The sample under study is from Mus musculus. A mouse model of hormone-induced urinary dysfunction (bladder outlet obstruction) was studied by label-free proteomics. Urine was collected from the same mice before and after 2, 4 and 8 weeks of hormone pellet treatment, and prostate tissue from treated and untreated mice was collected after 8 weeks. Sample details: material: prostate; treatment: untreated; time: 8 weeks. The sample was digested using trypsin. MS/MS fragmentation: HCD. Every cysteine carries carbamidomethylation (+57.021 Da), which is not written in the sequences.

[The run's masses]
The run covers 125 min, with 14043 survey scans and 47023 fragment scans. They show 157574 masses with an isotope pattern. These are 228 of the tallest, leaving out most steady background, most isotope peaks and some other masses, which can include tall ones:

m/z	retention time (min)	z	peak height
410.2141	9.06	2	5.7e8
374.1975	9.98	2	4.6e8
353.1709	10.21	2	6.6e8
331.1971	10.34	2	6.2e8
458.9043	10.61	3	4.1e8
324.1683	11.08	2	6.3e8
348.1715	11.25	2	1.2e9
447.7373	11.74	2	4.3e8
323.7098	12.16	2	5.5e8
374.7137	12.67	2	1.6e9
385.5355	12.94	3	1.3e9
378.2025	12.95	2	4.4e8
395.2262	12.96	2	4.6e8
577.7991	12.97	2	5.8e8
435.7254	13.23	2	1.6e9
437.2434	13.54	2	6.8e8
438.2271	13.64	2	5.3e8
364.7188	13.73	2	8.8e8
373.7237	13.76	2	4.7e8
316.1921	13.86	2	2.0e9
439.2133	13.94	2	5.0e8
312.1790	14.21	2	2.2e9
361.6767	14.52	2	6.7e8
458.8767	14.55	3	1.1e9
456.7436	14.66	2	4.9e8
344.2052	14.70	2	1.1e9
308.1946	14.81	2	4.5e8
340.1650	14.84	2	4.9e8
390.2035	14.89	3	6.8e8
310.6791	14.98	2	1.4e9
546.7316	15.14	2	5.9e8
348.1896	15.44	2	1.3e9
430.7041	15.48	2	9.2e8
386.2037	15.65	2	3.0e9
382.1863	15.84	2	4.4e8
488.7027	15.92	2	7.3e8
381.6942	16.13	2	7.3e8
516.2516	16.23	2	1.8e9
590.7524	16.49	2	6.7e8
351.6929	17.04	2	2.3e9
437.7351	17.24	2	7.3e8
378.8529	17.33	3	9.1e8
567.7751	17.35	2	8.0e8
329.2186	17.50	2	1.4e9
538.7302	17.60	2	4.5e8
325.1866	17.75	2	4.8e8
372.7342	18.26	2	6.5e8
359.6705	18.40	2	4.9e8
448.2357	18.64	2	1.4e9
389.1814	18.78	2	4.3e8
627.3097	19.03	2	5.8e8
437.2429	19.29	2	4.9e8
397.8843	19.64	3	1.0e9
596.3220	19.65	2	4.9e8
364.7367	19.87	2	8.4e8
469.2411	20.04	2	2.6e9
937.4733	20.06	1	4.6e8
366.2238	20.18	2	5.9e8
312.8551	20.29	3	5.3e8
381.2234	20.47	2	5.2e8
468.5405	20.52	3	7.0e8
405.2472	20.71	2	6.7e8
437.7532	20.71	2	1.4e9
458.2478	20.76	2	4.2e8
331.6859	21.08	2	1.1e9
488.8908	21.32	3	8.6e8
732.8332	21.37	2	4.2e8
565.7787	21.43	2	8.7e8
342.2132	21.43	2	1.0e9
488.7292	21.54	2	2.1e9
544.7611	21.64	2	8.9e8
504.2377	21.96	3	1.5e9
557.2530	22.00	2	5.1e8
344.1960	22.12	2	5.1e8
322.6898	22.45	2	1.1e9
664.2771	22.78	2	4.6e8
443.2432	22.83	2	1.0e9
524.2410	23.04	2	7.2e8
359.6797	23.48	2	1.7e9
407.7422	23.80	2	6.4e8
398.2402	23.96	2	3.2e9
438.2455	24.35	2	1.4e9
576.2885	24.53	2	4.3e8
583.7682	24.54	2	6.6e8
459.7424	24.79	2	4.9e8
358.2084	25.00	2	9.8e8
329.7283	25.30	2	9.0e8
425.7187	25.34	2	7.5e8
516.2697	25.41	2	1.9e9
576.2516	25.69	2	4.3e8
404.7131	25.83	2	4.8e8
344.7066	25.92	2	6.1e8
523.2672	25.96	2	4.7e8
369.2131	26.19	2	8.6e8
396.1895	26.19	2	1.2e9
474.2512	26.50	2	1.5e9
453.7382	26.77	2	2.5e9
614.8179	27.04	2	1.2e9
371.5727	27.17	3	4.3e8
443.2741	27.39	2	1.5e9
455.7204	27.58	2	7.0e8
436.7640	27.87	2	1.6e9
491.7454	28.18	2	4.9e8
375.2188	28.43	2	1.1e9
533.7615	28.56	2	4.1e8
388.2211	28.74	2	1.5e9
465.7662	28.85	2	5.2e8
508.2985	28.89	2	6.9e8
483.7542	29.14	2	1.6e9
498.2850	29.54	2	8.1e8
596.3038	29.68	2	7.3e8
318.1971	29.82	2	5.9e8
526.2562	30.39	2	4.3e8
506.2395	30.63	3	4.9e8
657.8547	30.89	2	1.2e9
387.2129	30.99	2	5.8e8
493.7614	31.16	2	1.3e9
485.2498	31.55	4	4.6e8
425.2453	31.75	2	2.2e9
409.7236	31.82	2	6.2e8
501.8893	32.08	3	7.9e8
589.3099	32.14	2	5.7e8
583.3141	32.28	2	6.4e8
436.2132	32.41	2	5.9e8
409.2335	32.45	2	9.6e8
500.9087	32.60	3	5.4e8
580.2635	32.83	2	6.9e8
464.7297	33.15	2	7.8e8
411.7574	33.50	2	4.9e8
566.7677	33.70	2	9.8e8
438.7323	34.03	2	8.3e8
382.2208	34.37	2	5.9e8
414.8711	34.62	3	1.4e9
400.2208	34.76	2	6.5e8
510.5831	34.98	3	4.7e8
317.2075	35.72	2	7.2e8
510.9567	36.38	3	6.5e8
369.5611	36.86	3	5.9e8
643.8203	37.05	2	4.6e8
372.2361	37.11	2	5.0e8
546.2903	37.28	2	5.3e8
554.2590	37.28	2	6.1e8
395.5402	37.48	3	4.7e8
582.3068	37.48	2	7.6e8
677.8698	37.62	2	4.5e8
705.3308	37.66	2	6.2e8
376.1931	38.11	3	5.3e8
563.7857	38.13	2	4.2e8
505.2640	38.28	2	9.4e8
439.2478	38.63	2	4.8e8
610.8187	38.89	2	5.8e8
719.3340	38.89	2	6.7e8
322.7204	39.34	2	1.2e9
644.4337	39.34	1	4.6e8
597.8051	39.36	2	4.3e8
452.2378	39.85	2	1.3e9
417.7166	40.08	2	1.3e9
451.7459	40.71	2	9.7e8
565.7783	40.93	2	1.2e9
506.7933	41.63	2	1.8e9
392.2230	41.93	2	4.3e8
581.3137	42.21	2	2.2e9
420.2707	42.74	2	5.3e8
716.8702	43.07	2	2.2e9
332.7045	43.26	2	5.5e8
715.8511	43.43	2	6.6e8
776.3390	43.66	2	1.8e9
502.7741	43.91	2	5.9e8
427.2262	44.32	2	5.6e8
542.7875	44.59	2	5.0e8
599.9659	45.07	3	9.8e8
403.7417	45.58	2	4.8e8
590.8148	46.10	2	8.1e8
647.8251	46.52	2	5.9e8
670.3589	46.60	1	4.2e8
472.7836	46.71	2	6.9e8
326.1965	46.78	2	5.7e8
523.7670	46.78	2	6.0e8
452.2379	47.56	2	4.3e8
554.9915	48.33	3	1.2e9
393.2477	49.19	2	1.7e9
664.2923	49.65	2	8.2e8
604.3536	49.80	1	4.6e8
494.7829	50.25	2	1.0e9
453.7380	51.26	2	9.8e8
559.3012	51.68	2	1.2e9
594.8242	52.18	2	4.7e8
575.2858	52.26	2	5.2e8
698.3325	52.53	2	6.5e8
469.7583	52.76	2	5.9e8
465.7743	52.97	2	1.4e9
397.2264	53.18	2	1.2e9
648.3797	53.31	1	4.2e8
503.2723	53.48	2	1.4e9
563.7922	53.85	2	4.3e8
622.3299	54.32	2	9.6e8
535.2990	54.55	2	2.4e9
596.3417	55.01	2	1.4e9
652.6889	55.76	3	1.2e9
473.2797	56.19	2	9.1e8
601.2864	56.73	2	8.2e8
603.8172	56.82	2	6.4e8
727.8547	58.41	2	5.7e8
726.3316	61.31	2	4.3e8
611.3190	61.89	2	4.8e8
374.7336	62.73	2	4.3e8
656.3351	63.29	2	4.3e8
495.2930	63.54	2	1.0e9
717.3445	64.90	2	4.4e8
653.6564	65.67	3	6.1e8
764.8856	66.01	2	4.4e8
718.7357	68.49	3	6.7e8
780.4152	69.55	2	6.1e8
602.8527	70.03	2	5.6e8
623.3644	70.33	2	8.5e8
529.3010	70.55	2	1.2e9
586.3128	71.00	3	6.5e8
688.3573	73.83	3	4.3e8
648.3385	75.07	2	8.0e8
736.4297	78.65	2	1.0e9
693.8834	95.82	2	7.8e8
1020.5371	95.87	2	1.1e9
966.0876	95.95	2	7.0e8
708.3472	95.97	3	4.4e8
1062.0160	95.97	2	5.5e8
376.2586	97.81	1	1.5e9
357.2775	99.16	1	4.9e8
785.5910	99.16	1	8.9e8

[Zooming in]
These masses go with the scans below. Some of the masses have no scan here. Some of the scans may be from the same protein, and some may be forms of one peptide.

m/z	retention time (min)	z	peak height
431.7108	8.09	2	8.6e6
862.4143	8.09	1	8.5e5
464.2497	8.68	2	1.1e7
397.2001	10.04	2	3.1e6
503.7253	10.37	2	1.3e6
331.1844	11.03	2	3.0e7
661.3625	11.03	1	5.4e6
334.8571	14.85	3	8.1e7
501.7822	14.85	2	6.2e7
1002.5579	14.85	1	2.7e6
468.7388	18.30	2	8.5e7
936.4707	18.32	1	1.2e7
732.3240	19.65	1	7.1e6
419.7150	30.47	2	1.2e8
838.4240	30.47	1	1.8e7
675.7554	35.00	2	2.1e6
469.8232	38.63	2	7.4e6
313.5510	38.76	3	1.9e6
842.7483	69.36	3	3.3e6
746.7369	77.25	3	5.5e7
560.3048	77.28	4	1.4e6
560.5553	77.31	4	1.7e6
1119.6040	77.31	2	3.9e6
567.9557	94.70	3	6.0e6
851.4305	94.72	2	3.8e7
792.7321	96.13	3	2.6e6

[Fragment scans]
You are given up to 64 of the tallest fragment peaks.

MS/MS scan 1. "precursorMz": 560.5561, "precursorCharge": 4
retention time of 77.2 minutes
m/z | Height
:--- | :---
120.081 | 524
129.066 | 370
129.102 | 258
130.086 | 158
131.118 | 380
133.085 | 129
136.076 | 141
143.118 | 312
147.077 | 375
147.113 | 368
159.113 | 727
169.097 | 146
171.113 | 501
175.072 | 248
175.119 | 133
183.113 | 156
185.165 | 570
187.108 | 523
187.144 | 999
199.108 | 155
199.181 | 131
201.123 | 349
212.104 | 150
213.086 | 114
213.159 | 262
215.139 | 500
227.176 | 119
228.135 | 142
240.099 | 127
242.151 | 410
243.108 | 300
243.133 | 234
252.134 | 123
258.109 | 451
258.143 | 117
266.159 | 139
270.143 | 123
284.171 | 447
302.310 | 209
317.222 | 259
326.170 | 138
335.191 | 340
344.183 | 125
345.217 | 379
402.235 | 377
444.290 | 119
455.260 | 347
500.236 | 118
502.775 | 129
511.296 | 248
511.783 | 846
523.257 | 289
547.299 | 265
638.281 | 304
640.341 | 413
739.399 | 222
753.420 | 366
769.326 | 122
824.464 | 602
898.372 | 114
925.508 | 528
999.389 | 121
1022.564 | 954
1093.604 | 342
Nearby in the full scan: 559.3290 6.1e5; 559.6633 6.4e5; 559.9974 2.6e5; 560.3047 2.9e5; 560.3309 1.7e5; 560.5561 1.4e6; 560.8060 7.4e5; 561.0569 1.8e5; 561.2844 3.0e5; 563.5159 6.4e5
Ranking:
  SSTLEVQTLSVAPTALENLHK with an M+1 precursor | secure
From: Gasdermin-A (Gsdma, Q9EST1)
Peak annotations:
y9	1022.564
y9²⁺	511.783
y7	824.464
y8	925.508
b3-H2O	258.109
y2	284.171
y5	640.341
a2	147.077
y1	147.113
y6	753.420
y10	1093.604
y10²⁺	547.299
y1-H2O	129.102
b2	175.072
y4	511.296
y1-NH3	130.086
y2-H2O	266.159
int TLE-H2O	326.170
y9-H2O²⁺	502.775
int TLE	344.183
int APT-H2O	252.134
int APT	270.143
b5-H2O	500.236
int SVA	258.143

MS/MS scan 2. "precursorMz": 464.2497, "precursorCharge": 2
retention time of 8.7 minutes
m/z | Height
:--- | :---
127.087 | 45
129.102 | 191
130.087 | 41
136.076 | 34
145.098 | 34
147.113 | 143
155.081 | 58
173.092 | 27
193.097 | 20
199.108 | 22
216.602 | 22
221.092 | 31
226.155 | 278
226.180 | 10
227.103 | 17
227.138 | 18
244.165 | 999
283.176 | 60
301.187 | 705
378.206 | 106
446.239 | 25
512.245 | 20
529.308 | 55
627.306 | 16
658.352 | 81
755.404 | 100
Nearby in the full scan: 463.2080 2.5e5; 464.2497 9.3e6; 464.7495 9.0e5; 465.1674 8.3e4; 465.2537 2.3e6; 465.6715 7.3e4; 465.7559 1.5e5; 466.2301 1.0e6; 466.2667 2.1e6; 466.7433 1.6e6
Ranking:
  ATPEERPK | secure
From: Glucose-6-phosphate 1-dehydrogenase X (G6pdx, Q00612) (or a close relative)
Peak annotations:
y2	244.165
y2-H2O	226.155
y1-H2O	129.102
y1	147.113
y6²⁺	378.206
y6	755.404
y5	658.352
b2-H2O	155.081
y4	529.308
y1-NH3	130.087
a2	145.098
b2	173.092
int TP	199.108
int PEER	512.245
y2-NH3	227.138
int PE	227.103

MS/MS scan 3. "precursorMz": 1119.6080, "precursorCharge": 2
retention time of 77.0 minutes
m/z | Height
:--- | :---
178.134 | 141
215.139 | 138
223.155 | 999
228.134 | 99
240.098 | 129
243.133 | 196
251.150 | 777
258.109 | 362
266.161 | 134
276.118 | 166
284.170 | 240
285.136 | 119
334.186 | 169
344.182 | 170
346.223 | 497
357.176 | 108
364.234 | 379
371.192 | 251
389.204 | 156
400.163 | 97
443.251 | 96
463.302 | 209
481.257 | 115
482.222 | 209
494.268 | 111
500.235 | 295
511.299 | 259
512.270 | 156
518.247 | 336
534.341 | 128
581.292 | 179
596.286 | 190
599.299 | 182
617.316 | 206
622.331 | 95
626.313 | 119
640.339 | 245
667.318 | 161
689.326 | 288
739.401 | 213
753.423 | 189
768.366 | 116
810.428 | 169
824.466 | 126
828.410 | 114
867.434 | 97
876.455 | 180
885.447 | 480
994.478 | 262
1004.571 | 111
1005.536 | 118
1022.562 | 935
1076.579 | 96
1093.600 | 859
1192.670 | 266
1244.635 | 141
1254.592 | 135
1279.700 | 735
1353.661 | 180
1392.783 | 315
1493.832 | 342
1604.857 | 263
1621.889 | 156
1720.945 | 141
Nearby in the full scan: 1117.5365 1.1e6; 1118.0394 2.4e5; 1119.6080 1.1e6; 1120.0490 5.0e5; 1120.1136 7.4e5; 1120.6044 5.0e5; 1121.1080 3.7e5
Ranking:
  SSTLEVQTLSVAPTALENLHK | probable
From: Gasdermin-A (Gsdma, Q9EST1)
Peak annotations:
y9	1022.562
y10	1093.600
y12	1279.700
b3-H2O	258.109
y14	1493.832
b5	518.247
y13	1392.783
b5-H2O	500.235
y11	1192.670
y15-NH3	1604.857
y4	511.299
b4-H2O	371.192
y5	640.339
y2	284.170
b6	617.316
int LE	243.133
y6	753.423
b6-H2O	599.299
int TLE	344.182
b3	276.118
y15	1621.889
int PTALE	512.270
b4	389.204
y16	1720.945
int TL	215.139
y2-H2O	266.161
y7	824.466
int PTALEN	626.313
y9-NH3	1005.536
b8-H2O	828.410
y4-NH3	494.268
int EVQ	357.176
int VQ	228.134
y10-NH3	1076.579
int TLEV	443.251
y5-H2O	622.331
Probably mixed in: HIIVACEGNPYVPVHFDATV, charge 2, m/z 1119.55; its peaks: b2 251.150, b3 364.234, b4 463.302, b5 534.341, y6 689.326, y8 885.447, b9 994.478, y11 1244.635, b11 1254.592, b12 1353.661

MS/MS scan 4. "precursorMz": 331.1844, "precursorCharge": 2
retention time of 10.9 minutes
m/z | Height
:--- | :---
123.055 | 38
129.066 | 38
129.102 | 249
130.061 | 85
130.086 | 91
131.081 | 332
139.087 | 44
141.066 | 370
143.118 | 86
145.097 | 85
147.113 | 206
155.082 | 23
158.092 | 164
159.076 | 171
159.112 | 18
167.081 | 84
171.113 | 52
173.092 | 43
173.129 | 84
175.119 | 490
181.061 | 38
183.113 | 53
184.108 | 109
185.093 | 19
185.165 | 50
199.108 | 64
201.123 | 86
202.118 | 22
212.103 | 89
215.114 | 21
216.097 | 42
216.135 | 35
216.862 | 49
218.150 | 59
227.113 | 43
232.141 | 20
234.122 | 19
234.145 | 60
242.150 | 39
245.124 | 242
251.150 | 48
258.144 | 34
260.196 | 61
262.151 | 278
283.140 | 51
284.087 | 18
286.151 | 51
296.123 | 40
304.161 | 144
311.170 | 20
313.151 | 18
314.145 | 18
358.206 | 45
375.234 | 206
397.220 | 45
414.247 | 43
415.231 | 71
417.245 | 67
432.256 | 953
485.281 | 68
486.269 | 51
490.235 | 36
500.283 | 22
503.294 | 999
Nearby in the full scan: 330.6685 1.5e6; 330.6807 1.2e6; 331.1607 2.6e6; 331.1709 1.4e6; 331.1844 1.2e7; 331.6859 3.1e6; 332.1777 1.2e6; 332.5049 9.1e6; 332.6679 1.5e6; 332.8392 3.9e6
Ranking:
  GTAGLSR | secure
From: Gasdermin-A (Gsdma, Q9EST1)
Peak annotations:
y5	503.294
y4	432.256
y1	175.119
b2-H2O	141.066
a2	131.081
y2	262.151
y2-NH3	245.124
y3	375.234
b2	159.076
y1-NH3	158.092
b3-H2O	212.103
int LS	201.123
int GL-CO	143.118
int TA-CO	145.097
int LS-CO	173.129
y4-NH3	415.231
y5-H2O	485.281
int LS-H2O	183.113
int GL	171.113
y5-NH3	486.269
y3-NH3	358.206
y4-H2O	414.247
int TA	173.092
int AGL	242.150
int AG	129.066
int GLS	258.144
int TA-H2O	155.082
a3	202.118

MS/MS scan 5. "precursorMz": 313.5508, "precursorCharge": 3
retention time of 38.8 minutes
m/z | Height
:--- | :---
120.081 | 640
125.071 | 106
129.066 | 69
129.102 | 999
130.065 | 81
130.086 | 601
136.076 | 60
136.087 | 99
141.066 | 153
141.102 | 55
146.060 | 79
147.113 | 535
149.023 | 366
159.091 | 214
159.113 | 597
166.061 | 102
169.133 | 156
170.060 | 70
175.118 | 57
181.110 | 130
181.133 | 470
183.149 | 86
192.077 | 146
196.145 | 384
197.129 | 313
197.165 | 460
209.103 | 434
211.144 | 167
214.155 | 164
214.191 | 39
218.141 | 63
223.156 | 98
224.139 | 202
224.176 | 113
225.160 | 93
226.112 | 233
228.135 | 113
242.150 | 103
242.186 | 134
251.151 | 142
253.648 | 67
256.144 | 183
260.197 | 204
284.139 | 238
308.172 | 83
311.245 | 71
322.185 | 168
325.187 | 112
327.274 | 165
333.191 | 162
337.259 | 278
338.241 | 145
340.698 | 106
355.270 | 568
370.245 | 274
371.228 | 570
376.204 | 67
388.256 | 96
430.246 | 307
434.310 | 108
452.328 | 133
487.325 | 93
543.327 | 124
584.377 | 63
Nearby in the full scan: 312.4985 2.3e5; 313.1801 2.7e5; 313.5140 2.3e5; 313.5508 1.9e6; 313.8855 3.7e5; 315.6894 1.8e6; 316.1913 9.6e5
Ranking:
  KILPVQLK | secure
From: Gasdermin-A (Gsdma, Q9EST1) (or a close relative)
Peak annotations:
y1-H2O	129.102
y1-NH3	130.086
y3-NH3	371.228
b3	355.270
y1	147.113
b3-H2O	337.259
y3-H2O	370.245
y2	260.197
a3	327.274
b3-H2O²⁺	169.133
b3-NH3	338.241
b2	242.186
b4	452.328
b2-H2O	224.176
int PVQ	325.187
b4-H2O	434.310
y3	388.256
b2-NH3	225.160
y4	487.325
y5	584.377
a2	214.191

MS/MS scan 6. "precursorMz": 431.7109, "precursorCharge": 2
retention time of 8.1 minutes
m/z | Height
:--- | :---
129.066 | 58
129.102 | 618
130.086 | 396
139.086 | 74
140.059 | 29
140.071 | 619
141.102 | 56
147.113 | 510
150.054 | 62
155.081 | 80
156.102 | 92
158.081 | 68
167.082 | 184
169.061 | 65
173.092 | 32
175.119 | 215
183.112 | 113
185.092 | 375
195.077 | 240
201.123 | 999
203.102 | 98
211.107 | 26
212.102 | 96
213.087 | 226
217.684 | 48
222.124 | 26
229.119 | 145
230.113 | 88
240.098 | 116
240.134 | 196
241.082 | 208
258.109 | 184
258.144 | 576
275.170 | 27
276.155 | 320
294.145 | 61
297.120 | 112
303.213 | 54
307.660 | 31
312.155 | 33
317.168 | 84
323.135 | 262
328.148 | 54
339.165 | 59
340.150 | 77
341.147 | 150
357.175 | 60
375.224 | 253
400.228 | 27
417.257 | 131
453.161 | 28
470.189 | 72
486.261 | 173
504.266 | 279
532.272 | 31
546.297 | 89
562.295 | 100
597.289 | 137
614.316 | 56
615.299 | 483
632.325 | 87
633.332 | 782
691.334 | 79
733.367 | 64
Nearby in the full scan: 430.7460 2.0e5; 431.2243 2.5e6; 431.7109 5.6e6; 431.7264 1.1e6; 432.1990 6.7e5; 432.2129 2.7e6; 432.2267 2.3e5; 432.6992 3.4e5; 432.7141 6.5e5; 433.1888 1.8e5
Ranking:
  ETQEVEK | secure
From: Gasdermin-A (Gsdma, Q9EST1) (or a close relative)
Peak annotations:
y1-H2O	129.102
y2-H2O	258.144
y1	147.113
y5-NH3	615.299
y1-NH3	130.086
y2	276.155
y4	504.266
y3	375.224
b2-H2O	213.087
b3-H2O	341.147
a2	203.102
y5	632.325
b4-H2O	470.189
y6	733.367
int QEV	357.175
int QEV-H2O	339.165
y5-H2O	614.316
y5-H2O²⁺	307.660

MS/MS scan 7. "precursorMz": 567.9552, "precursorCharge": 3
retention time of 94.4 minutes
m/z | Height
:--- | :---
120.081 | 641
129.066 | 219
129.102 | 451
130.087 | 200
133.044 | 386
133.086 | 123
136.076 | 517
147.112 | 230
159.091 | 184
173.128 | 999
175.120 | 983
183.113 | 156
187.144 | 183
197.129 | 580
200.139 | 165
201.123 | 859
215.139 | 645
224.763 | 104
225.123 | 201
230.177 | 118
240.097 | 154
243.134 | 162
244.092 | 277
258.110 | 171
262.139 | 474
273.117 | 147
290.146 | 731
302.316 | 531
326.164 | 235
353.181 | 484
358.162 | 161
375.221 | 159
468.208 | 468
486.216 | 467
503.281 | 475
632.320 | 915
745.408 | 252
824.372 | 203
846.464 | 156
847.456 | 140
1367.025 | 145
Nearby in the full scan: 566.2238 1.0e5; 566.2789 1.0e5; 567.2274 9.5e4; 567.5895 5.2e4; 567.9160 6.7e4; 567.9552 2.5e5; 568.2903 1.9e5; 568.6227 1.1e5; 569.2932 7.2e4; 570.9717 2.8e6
Ranking:
  ELQDLEQTLEGALDK | secure
From: Gasdermin-A (Gsdma, Q9EST1)
Peak annotations:
y6	632.320
a2	215.139
b3-H2O	353.181
y5	503.281
y2	262.139
b4-H2O	468.208
b4	486.216
y1-H2O	129.102
y7	745.408
y1	147.112
b2-H2O	225.123
y1-NH3	130.087
int EGA	258.110
b2	243.134
int DLE	358.162
y3	375.221
y8	846.464
int EGA-H2O	240.097

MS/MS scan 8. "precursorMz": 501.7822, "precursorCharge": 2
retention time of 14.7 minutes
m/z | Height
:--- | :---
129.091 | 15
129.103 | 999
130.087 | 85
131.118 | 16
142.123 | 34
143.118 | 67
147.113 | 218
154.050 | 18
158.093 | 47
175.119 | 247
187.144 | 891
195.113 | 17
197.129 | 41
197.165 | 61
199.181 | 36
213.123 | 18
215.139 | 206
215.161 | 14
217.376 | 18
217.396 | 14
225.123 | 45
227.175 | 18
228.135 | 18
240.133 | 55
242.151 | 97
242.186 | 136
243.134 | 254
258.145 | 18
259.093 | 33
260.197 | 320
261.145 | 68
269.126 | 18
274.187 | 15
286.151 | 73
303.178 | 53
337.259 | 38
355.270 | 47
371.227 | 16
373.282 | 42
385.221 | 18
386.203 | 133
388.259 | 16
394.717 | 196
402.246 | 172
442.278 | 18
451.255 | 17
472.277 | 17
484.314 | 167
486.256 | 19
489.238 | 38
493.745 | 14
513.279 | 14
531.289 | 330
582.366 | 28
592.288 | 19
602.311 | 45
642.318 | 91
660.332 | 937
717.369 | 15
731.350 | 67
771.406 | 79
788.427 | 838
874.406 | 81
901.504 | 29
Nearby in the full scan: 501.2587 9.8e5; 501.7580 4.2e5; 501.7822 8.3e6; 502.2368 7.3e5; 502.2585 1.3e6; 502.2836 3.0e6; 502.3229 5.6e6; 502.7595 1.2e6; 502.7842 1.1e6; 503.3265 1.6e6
Ranking:
  TLKEEVQR | secure
From: Gasdermin-A (Gsdma, Q9EST1) (or a close relative)
Peak annotations:
y5	660.332
a2	187.144
y6	788.427
y4	531.289
y1	175.119
b2	215.139
y6²⁺	394.717
y3	402.246
int LK	242.186
y6-NH3²⁺	386.203
y5-H2O	642.318
y6-NH3	771.406
y2-NH3	286.151
int KE-H2O	240.133
y2	303.178
y1-NH3	158.093
b2-H2O	197.129
int EE	259.093
y7	901.504
int KEEV	486.256
int KE	258.145
int VQ	228.135
y3-NH3	385.221
y7²⁺	451.255
b4	472.277
int LKE	371.227
y4-H2O	513.279

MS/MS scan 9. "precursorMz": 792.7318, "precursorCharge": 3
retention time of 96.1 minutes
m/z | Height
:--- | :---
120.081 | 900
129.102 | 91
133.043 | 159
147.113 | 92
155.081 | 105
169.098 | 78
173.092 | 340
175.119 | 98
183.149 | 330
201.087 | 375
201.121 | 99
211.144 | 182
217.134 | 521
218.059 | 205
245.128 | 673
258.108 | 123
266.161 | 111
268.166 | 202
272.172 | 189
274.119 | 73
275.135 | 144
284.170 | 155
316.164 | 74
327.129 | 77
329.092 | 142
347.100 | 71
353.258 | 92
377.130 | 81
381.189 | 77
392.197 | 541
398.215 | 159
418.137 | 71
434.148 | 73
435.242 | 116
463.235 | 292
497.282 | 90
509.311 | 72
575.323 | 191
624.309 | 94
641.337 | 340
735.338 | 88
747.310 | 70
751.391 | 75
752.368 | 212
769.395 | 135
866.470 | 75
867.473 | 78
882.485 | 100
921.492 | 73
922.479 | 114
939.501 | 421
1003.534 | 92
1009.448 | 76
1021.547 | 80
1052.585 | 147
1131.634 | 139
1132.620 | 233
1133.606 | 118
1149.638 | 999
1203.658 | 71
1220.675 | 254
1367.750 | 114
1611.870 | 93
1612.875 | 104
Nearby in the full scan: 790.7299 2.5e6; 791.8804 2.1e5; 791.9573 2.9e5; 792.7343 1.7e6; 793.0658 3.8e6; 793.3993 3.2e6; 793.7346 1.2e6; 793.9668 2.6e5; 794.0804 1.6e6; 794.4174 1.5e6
Ranking:
  AEGCFSLPFFAPLGLQGSVNHK | secure
From: Gasdermin-A (Gsdma, Q9EST1)
Peak annotations:
y11	1149.638
imm F	120.081
int PF	245.128
int PFF	392.197
int PF-CO	217.134
y9	939.501
b2	201.087
a2	173.092
y6	641.337
int LP-CO	183.149
int PFFA	463.235
y12	1220.675
y11-NH3	1132.620
y7-NH3	752.368
int GC	218.059
int PLG	268.166
y11²⁺	575.323
int LP	211.144
imm C(cam)	133.043
y3	398.215
y2	284.170
y10	1052.585
int EGC-H2O	329.092
y11-H2O	1131.634
y7	769.395
b3	258.108
y13	1367.750
y9-NH3	922.479
y2-H2O	266.161
y15 13C	1612.875
y8	882.485
y6-NH3	624.309
y15	1611.870
y1	147.113
y1-H2O	129.102
y4	497.282
int AP	169.098
y3-NH3	381.189
b9	1009.448
y7-H2O	751.391
int FAP	316.164
y9-H2O	921.492
int PLGLQ	509.311
int EGC	347.100
b4	418.137
y12-NH3	1203.658
b7-H2O	747.310

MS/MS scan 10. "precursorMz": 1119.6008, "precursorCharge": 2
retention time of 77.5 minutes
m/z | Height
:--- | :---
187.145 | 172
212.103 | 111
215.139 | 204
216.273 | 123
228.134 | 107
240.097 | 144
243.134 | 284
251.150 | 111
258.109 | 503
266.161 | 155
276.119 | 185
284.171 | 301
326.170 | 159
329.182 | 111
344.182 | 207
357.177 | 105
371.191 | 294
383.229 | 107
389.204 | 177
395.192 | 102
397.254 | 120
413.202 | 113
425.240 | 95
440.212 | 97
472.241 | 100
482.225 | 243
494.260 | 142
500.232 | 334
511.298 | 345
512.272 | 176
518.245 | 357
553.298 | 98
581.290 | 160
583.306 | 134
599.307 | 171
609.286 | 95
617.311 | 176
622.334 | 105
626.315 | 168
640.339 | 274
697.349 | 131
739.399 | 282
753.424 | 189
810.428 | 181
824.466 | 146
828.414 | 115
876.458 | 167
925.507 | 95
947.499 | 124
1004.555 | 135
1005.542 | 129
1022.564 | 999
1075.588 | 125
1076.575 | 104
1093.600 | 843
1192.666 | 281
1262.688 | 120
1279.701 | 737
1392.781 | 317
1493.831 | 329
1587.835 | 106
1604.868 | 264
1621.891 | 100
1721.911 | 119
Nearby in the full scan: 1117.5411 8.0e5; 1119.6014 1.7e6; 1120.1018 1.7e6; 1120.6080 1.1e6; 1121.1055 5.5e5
Same precursor as scan 3 and at about the same time. Recurring here: that scan's y7, y9, y10, y11, y12, y13, y14 and y15.
Ranking:
  SSTLEVQTLSVAPTALENLHK | secure
From: Gasdermin-A (Gsdma, Q9EST1)
Peak annotations:
y9	1022.564
y10	1093.600
y12	1279.701
b3-H2O	258.109
b5	518.245
y4	511.298
b5-H2O	500.232
y14	1493.831
y13	1392.781
y2	284.171
b4-H2O	371.191
int LE	243.134
y11	1192.666
y5	640.339
y15-NH3	1604.868
int TLE	344.182
int TL	215.139
y6	753.424
b3	276.119
b4	389.204
int PTALE	512.272
b6	617.311
int TL-CO	187.145
b6-H2O	599.307
int PTALEN	626.315
int TLE-H2O	326.170
y2-H2O	266.161
y7	824.466
y9-H2O	1004.555
y9-NH3	1005.542
y10-H2O	1075.588
y3	397.254
b8-H2O	828.414
int VQT	329.182
int LH	251.150
int VQ	228.134
int PTAL	383.229
int EVQ	357.177
y5-H2O	622.334
y10-NH3	1076.575
y15	1621.891
y8	925.507

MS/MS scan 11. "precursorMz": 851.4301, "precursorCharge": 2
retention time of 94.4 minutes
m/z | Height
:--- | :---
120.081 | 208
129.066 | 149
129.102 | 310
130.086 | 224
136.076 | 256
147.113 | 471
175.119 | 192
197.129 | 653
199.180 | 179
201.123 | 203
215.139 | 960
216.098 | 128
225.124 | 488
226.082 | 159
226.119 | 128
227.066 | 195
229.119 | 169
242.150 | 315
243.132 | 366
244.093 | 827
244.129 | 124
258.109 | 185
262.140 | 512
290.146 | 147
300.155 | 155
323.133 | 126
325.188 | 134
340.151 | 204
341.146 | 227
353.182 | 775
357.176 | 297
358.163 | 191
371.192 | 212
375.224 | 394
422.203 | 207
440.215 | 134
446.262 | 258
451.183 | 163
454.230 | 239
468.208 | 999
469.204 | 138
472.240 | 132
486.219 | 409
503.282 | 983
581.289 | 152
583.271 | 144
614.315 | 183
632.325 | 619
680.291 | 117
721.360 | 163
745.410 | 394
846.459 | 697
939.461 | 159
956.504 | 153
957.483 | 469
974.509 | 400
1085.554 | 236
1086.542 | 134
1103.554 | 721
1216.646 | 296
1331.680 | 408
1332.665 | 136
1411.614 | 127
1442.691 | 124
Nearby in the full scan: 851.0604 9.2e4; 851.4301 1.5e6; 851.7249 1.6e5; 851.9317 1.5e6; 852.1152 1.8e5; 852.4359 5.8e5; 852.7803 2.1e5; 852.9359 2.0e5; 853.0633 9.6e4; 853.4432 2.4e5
The same neutral mass as scan 7, at another charge and at about the same time. Recurring here: that scan's b4, y1, y2, y3, y5, y6, y7 and y8.
Ranking:
  ELQDLEQTLEGALDK | secure
From: Gasdermin-A (Gsdma, Q9EST1)
Peak annotations:
b4-H2O	468.208
y5	503.282
a2	215.139
int QD	244.093
b3-H2O	353.182
y10	1103.554
y8	846.459
y6	632.325
y2	262.140
b2-H2O	225.124
y1	147.113
y9-NH3	957.483
b4	486.219
y12	1331.680
y9	974.509
y3	375.224
y7	745.410
b2	243.132
int LQ	242.150
y1-H2O	129.102
int LQD	357.176
y11	1216.646
y4	446.262
y10-H2O	1085.554
y1-NH3	130.086
b3	371.192
int DLE-H2O	340.151
int DL-CO	201.123
int DLE	358.163
int EQ	258.109
y6-H2O	614.315
int DL	229.119
y13-H2O²⁺	721.360
int LEG	300.155
y9-H2O	956.504
b5-H2O	581.289
int GA	129.066
y10-NH3	1086.542
int LEQT	472.240
int QD-CO	216.098
y13-NH3	1442.691
y2-H2O	244.129

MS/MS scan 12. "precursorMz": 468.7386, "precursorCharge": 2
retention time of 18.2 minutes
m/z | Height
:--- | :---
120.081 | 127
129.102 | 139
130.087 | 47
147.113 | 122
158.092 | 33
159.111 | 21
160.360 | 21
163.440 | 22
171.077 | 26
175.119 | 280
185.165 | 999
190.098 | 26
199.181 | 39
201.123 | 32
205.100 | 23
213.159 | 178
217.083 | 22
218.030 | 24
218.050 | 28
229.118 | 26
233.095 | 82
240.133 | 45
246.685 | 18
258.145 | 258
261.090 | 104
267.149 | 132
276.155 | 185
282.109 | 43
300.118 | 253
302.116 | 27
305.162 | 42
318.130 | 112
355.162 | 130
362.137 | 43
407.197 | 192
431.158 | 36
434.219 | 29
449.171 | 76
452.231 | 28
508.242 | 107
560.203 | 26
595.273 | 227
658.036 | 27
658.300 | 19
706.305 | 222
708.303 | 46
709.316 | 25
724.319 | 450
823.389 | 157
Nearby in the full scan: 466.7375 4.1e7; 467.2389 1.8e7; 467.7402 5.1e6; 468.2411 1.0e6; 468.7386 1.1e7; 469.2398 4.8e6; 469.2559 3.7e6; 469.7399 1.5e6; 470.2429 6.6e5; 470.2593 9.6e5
Ranking:
  LVESTMEK | secure
From: Gasdermin-A (Gsdma, Q9EST1)
Peak annotations:
a2	185.165
y6	724.319
y2-H2O	258.145
int EST-H2O	300.118
y5	595.273
y6-H2O	706.305
y3	407.197
y2	276.155
b2	213.159
y7	823.389
y1-H2O	129.102
y1	147.113
int EST	318.130
y4	508.242
int ME	261.090
int TM	233.095
int ESTM	449.171
y1-NH3	130.087
int TME	362.137
int VE-CO	201.123
int VE	229.118
int TM-CO	205.100
int ES	217.083

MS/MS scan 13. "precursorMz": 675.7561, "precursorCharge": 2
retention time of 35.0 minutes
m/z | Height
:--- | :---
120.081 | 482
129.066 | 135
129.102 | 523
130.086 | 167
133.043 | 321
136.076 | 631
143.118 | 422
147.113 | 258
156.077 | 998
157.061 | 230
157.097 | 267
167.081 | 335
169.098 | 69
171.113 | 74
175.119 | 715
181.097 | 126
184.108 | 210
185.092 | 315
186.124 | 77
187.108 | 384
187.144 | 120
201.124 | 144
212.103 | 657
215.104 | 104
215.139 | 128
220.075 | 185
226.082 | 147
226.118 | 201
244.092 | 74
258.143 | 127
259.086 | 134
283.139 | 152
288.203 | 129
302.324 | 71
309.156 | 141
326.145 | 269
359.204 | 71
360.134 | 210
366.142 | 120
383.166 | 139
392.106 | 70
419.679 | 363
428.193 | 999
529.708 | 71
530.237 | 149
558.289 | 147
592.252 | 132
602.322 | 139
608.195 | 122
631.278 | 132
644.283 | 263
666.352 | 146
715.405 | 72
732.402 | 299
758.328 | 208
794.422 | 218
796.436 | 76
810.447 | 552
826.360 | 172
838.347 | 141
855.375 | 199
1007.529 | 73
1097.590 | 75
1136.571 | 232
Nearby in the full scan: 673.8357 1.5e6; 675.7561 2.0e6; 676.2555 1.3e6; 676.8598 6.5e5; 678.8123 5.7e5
Ranking: none found

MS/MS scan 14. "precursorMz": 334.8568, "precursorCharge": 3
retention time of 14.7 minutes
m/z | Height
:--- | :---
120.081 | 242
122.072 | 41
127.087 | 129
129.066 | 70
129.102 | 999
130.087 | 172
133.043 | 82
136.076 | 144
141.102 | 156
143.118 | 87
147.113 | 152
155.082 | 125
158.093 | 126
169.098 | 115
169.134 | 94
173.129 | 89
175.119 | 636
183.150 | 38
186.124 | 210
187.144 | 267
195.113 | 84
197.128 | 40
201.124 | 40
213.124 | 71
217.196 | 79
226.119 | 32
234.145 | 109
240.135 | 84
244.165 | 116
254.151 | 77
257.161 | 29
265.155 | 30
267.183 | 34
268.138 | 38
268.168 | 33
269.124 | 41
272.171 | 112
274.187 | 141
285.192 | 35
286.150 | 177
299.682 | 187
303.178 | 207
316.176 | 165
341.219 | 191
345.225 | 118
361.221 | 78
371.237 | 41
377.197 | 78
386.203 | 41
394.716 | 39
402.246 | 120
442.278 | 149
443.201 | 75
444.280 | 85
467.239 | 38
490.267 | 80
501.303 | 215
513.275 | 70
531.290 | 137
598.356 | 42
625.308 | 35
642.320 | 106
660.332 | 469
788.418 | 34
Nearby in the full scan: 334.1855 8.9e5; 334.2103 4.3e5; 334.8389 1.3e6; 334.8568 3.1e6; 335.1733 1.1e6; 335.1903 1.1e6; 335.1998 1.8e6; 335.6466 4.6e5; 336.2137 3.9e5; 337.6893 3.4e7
Same neutral mass as scan 8, at another charge and at about the same time. Shared peaks include scan 8's y1, y2, y3, y4, y5 and y6²⁺.
Ranking:
  TLKEEVQR | secure
From: Gasdermin-A (Gsdma, Q9EST1) (or a close relative)
Peak annotations:
y1	175.119
y5	660.332
a2	187.144
y2	303.178
y2-NH3	286.150
y4	531.290
y1-NH3	158.093
y3	402.246
y5-H2O	642.320
y4-H2O	513.275
y6-NH3²⁺	386.203
b2-H2O	197.128
y6²⁺	394.716

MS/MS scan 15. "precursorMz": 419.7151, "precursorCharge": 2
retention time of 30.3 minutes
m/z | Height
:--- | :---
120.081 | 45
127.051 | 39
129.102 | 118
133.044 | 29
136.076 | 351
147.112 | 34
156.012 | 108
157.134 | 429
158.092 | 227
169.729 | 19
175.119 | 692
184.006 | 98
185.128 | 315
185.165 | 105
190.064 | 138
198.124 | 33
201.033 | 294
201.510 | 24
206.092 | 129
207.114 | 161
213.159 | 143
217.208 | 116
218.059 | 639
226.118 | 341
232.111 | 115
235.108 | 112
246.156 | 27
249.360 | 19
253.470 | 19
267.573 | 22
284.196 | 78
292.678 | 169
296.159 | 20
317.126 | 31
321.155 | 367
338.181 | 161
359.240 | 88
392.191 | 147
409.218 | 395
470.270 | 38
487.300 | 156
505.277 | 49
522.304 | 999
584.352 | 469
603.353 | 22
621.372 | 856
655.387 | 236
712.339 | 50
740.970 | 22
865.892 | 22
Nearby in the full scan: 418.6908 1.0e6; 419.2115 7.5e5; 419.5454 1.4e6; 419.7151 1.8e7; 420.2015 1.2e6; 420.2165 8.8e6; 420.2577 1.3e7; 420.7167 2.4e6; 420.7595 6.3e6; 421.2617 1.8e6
Ranking:
  GCVLAYR | secure
From: Gasdermin-A (Gsdma, Q9EST1) (or a close relative)
Peak annotations:
y4	522.304
y5	621.372
y1	175.119
b2	218.059
int LA-CO	157.134
y3	409.218
y2-NH3	321.155
imm Y	136.076
int LA	185.128
y1-NH3	158.092
int AY-CO	207.114
y2	338.181
y3-NH3	392.191
int VL	213.159
a2	190.064
int AY	235.108
int VL-CO	185.165
int VLA	284.196
y4-NH3	505.277
b3	317.126
imm C(cam)	133.044

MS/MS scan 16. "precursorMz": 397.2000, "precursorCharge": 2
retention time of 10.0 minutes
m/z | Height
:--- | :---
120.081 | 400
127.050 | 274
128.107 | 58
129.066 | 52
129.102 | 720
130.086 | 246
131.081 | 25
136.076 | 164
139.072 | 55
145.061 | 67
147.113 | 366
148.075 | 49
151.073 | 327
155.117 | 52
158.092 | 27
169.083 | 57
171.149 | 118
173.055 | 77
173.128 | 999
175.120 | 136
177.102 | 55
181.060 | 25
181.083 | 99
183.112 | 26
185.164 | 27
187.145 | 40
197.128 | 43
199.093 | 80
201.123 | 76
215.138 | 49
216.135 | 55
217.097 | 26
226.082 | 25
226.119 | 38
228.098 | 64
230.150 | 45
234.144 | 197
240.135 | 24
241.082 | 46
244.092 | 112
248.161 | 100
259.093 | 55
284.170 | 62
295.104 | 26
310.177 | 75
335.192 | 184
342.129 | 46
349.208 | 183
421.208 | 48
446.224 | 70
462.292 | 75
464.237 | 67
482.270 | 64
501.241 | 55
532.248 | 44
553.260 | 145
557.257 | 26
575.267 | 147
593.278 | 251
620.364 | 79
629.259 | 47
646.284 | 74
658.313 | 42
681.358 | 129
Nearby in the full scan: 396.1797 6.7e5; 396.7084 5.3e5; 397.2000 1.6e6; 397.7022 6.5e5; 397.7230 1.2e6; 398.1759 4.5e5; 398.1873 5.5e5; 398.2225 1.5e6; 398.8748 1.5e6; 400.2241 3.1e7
Ranking:
  SLEETSK | secure
From: Ankyrin-3 (Ank3, G5E8K5)
Peak annotations:
a2	173.128
y1-H2O	129.102
y1	147.113
y5	593.278
y1-NH3	130.086
y2	234.144
y3	335.192
y5-H2O	575.267
b2	201.123
y4-H2O	446.224
y4	464.237
y2-H2O	216.135
b2-H2O	183.112

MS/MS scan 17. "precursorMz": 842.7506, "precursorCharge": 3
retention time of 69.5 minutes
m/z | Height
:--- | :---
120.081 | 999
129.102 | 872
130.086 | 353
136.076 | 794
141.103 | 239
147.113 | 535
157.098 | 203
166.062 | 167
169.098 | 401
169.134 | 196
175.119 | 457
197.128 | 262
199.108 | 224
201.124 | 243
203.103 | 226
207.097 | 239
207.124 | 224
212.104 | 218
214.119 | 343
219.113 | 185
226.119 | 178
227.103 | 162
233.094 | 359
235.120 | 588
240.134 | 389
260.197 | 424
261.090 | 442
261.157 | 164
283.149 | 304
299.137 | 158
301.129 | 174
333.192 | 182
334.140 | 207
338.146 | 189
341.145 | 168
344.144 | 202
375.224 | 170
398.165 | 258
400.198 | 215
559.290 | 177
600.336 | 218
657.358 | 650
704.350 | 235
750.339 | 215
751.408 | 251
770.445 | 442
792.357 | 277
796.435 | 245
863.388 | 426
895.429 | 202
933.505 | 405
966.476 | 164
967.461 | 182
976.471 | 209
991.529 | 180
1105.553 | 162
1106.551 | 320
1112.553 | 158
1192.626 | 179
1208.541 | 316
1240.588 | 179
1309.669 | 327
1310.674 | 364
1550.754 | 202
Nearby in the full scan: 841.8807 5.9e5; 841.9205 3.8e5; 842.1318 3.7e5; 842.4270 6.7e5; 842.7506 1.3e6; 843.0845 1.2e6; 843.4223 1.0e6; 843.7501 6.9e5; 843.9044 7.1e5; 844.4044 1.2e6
Ranking:
  (ac)-ALPHSEDAITGDTDKYLGPQDLK | probable
From: a variant or close relative of Ankyrin-3 (Ank3, G5E8K5)
Peak annotations:
y1-H2O	129.102
imm Y	136.076
y6	657.358
y1	147.113
y7	770.445
b8	863.388
y2	260.197
y8	933.505
y1-NH3	130.086
b7	792.357
int GPQD	398.165
y5	600.336
b9	976.471
y3	375.224
int PQD	341.145

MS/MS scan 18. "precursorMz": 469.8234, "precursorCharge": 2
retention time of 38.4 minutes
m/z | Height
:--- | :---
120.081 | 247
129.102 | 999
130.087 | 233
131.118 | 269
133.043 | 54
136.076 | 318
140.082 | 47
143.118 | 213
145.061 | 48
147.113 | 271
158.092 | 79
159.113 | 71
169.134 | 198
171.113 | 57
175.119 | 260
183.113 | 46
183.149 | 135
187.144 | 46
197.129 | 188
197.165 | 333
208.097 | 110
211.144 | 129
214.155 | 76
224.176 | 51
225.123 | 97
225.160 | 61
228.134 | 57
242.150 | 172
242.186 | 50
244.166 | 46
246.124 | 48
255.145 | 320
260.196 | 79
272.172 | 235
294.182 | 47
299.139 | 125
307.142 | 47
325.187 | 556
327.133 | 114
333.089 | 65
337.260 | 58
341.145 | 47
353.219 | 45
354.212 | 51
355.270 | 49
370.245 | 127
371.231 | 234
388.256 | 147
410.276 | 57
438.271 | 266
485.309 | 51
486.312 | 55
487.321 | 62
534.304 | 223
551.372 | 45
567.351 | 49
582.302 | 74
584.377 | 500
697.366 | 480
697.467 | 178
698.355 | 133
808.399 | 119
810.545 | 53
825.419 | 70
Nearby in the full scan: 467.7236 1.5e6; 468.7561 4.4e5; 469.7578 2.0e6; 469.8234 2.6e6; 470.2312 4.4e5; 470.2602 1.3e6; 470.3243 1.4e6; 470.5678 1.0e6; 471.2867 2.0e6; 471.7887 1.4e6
Same neutral mass as scan 5, in a different charge state and at about the same time. Recurring here: scan 5's b2, b3, y1, y2, y3, y4 and y5.
Ranking:
  KILPVQLK | secure
From: Gasdermin-A (Gsdma, Q9EST1) (or a close relative)
Peak annotations:
y1-H2O	129.102
int PVQ	325.187
y5	584.377
y1	147.113
int LPVQ	438.271
y3-NH3	371.231
y1-NH3	130.087
y6	697.467
y3	388.256
y3-H2O	370.245
y2	260.196
y4	487.321
b2-NH3	225.160
b3-H2O	337.260
y7	810.545
b2-H2O	224.176
b2	242.186
y5-NH3	567.351
b3	355.270
y4²⁺	244.166

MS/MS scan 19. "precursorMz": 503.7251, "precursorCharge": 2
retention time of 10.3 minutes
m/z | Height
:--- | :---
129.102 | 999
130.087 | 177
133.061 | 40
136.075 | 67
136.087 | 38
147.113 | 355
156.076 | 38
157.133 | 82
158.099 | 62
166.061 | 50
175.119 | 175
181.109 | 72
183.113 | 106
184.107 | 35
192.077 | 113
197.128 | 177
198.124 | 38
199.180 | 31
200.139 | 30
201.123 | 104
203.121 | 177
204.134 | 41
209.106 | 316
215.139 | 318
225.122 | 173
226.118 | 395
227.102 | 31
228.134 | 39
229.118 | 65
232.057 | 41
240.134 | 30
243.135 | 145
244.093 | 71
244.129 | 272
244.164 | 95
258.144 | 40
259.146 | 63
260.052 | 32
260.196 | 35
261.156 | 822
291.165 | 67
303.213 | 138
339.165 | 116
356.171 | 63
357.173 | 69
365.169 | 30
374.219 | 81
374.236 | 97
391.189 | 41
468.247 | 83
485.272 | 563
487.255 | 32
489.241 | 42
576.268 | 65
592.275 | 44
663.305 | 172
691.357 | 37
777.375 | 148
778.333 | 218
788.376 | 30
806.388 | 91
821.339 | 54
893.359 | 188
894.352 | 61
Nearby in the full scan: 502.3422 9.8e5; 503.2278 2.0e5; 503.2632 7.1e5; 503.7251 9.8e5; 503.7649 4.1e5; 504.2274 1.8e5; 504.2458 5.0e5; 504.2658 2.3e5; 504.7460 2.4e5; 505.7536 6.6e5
Ranking:
  LDDSSDQAR | probable
From: Ankyrin-3 (Ank3, G5E8K5)
Peak annotations:
y7	778.333
y8	893.359
y1	175.119
y6	663.305
a2	201.123
y5	576.268
b2	229.118
y4	489.241

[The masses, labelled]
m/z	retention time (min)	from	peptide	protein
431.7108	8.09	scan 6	ETQEVEK	Gsdma (or a close relative)
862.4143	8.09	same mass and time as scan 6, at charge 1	ETQEVEK	Gsdma (or a close relative)
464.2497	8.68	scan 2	ATPEERPK	G6pdx (or a close relative)
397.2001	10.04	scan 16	SLEETSK	Ank3
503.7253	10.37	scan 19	LDDSSDQAR	Ank3
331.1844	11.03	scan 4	GTAGLSR	Gsdma
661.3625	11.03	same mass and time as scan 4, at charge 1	GTAGLSR	Gsdma
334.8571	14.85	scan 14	TLKEEVQR	Gsdma (or a close relative)
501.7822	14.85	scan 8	TLKEEVQR	Gsdma (or a close relative)
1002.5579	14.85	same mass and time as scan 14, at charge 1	TLKEEVQR	Gsdma (or a close relative)
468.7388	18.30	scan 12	LVESTMEK	Gsdma
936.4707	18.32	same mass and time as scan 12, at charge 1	LVESTMEK	Gsdma
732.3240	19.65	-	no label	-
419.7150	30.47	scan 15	GCVLAYR	Gsdma (or a close relative)
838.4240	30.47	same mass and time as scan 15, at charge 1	GCVLAYR	Gsdma (or a close relative)
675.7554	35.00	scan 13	no label	-
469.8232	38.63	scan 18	KILPVQLK	Gsdma (or a close relative)
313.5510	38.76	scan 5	KILPVQLK	Gsdma (or a close relative)
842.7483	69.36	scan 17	(ac)-ALPHSEDAITGDTDKYLGPQDLK	a variant or close relative of Ank3
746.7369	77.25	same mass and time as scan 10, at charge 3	SSTLEVQTLSVAPTALENLHK	Gsdma
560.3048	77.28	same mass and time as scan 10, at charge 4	SSTLEVQTLSVAPTALENLHK	Gsdma
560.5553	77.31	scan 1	SSTLEVQTLSVAPTALENLHK with an M+1 precursor	Gsdma
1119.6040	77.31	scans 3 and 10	SSTLEVQTLSVAPTALENLHK	Gsdma
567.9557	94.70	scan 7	ELQDLEQTLEGALDK	Gsdma
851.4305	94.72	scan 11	ELQDLEQTLEGALDK	Gsdma
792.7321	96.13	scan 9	AEGCFSLPFFAPLGLQGSVNHK	Gsdma

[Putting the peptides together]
- Scans 1, 3, 4, 5, 6, 7, 8, 9, 10, 11, 12, 14, 15 and 18: 9 peptides of Gasdermin-A (Gsdma, Q9EST1). These scans cover residues 103-130, 172-193, 201-207, 260-274, 296-310 and 358-373 of its 446 residues. 4 of the peptides could also come from a close relative.
- Scans 16, 17 and 19: 3 peptides of Ankyrin-3 (Ank3, G5E8K5) or of its close relatives.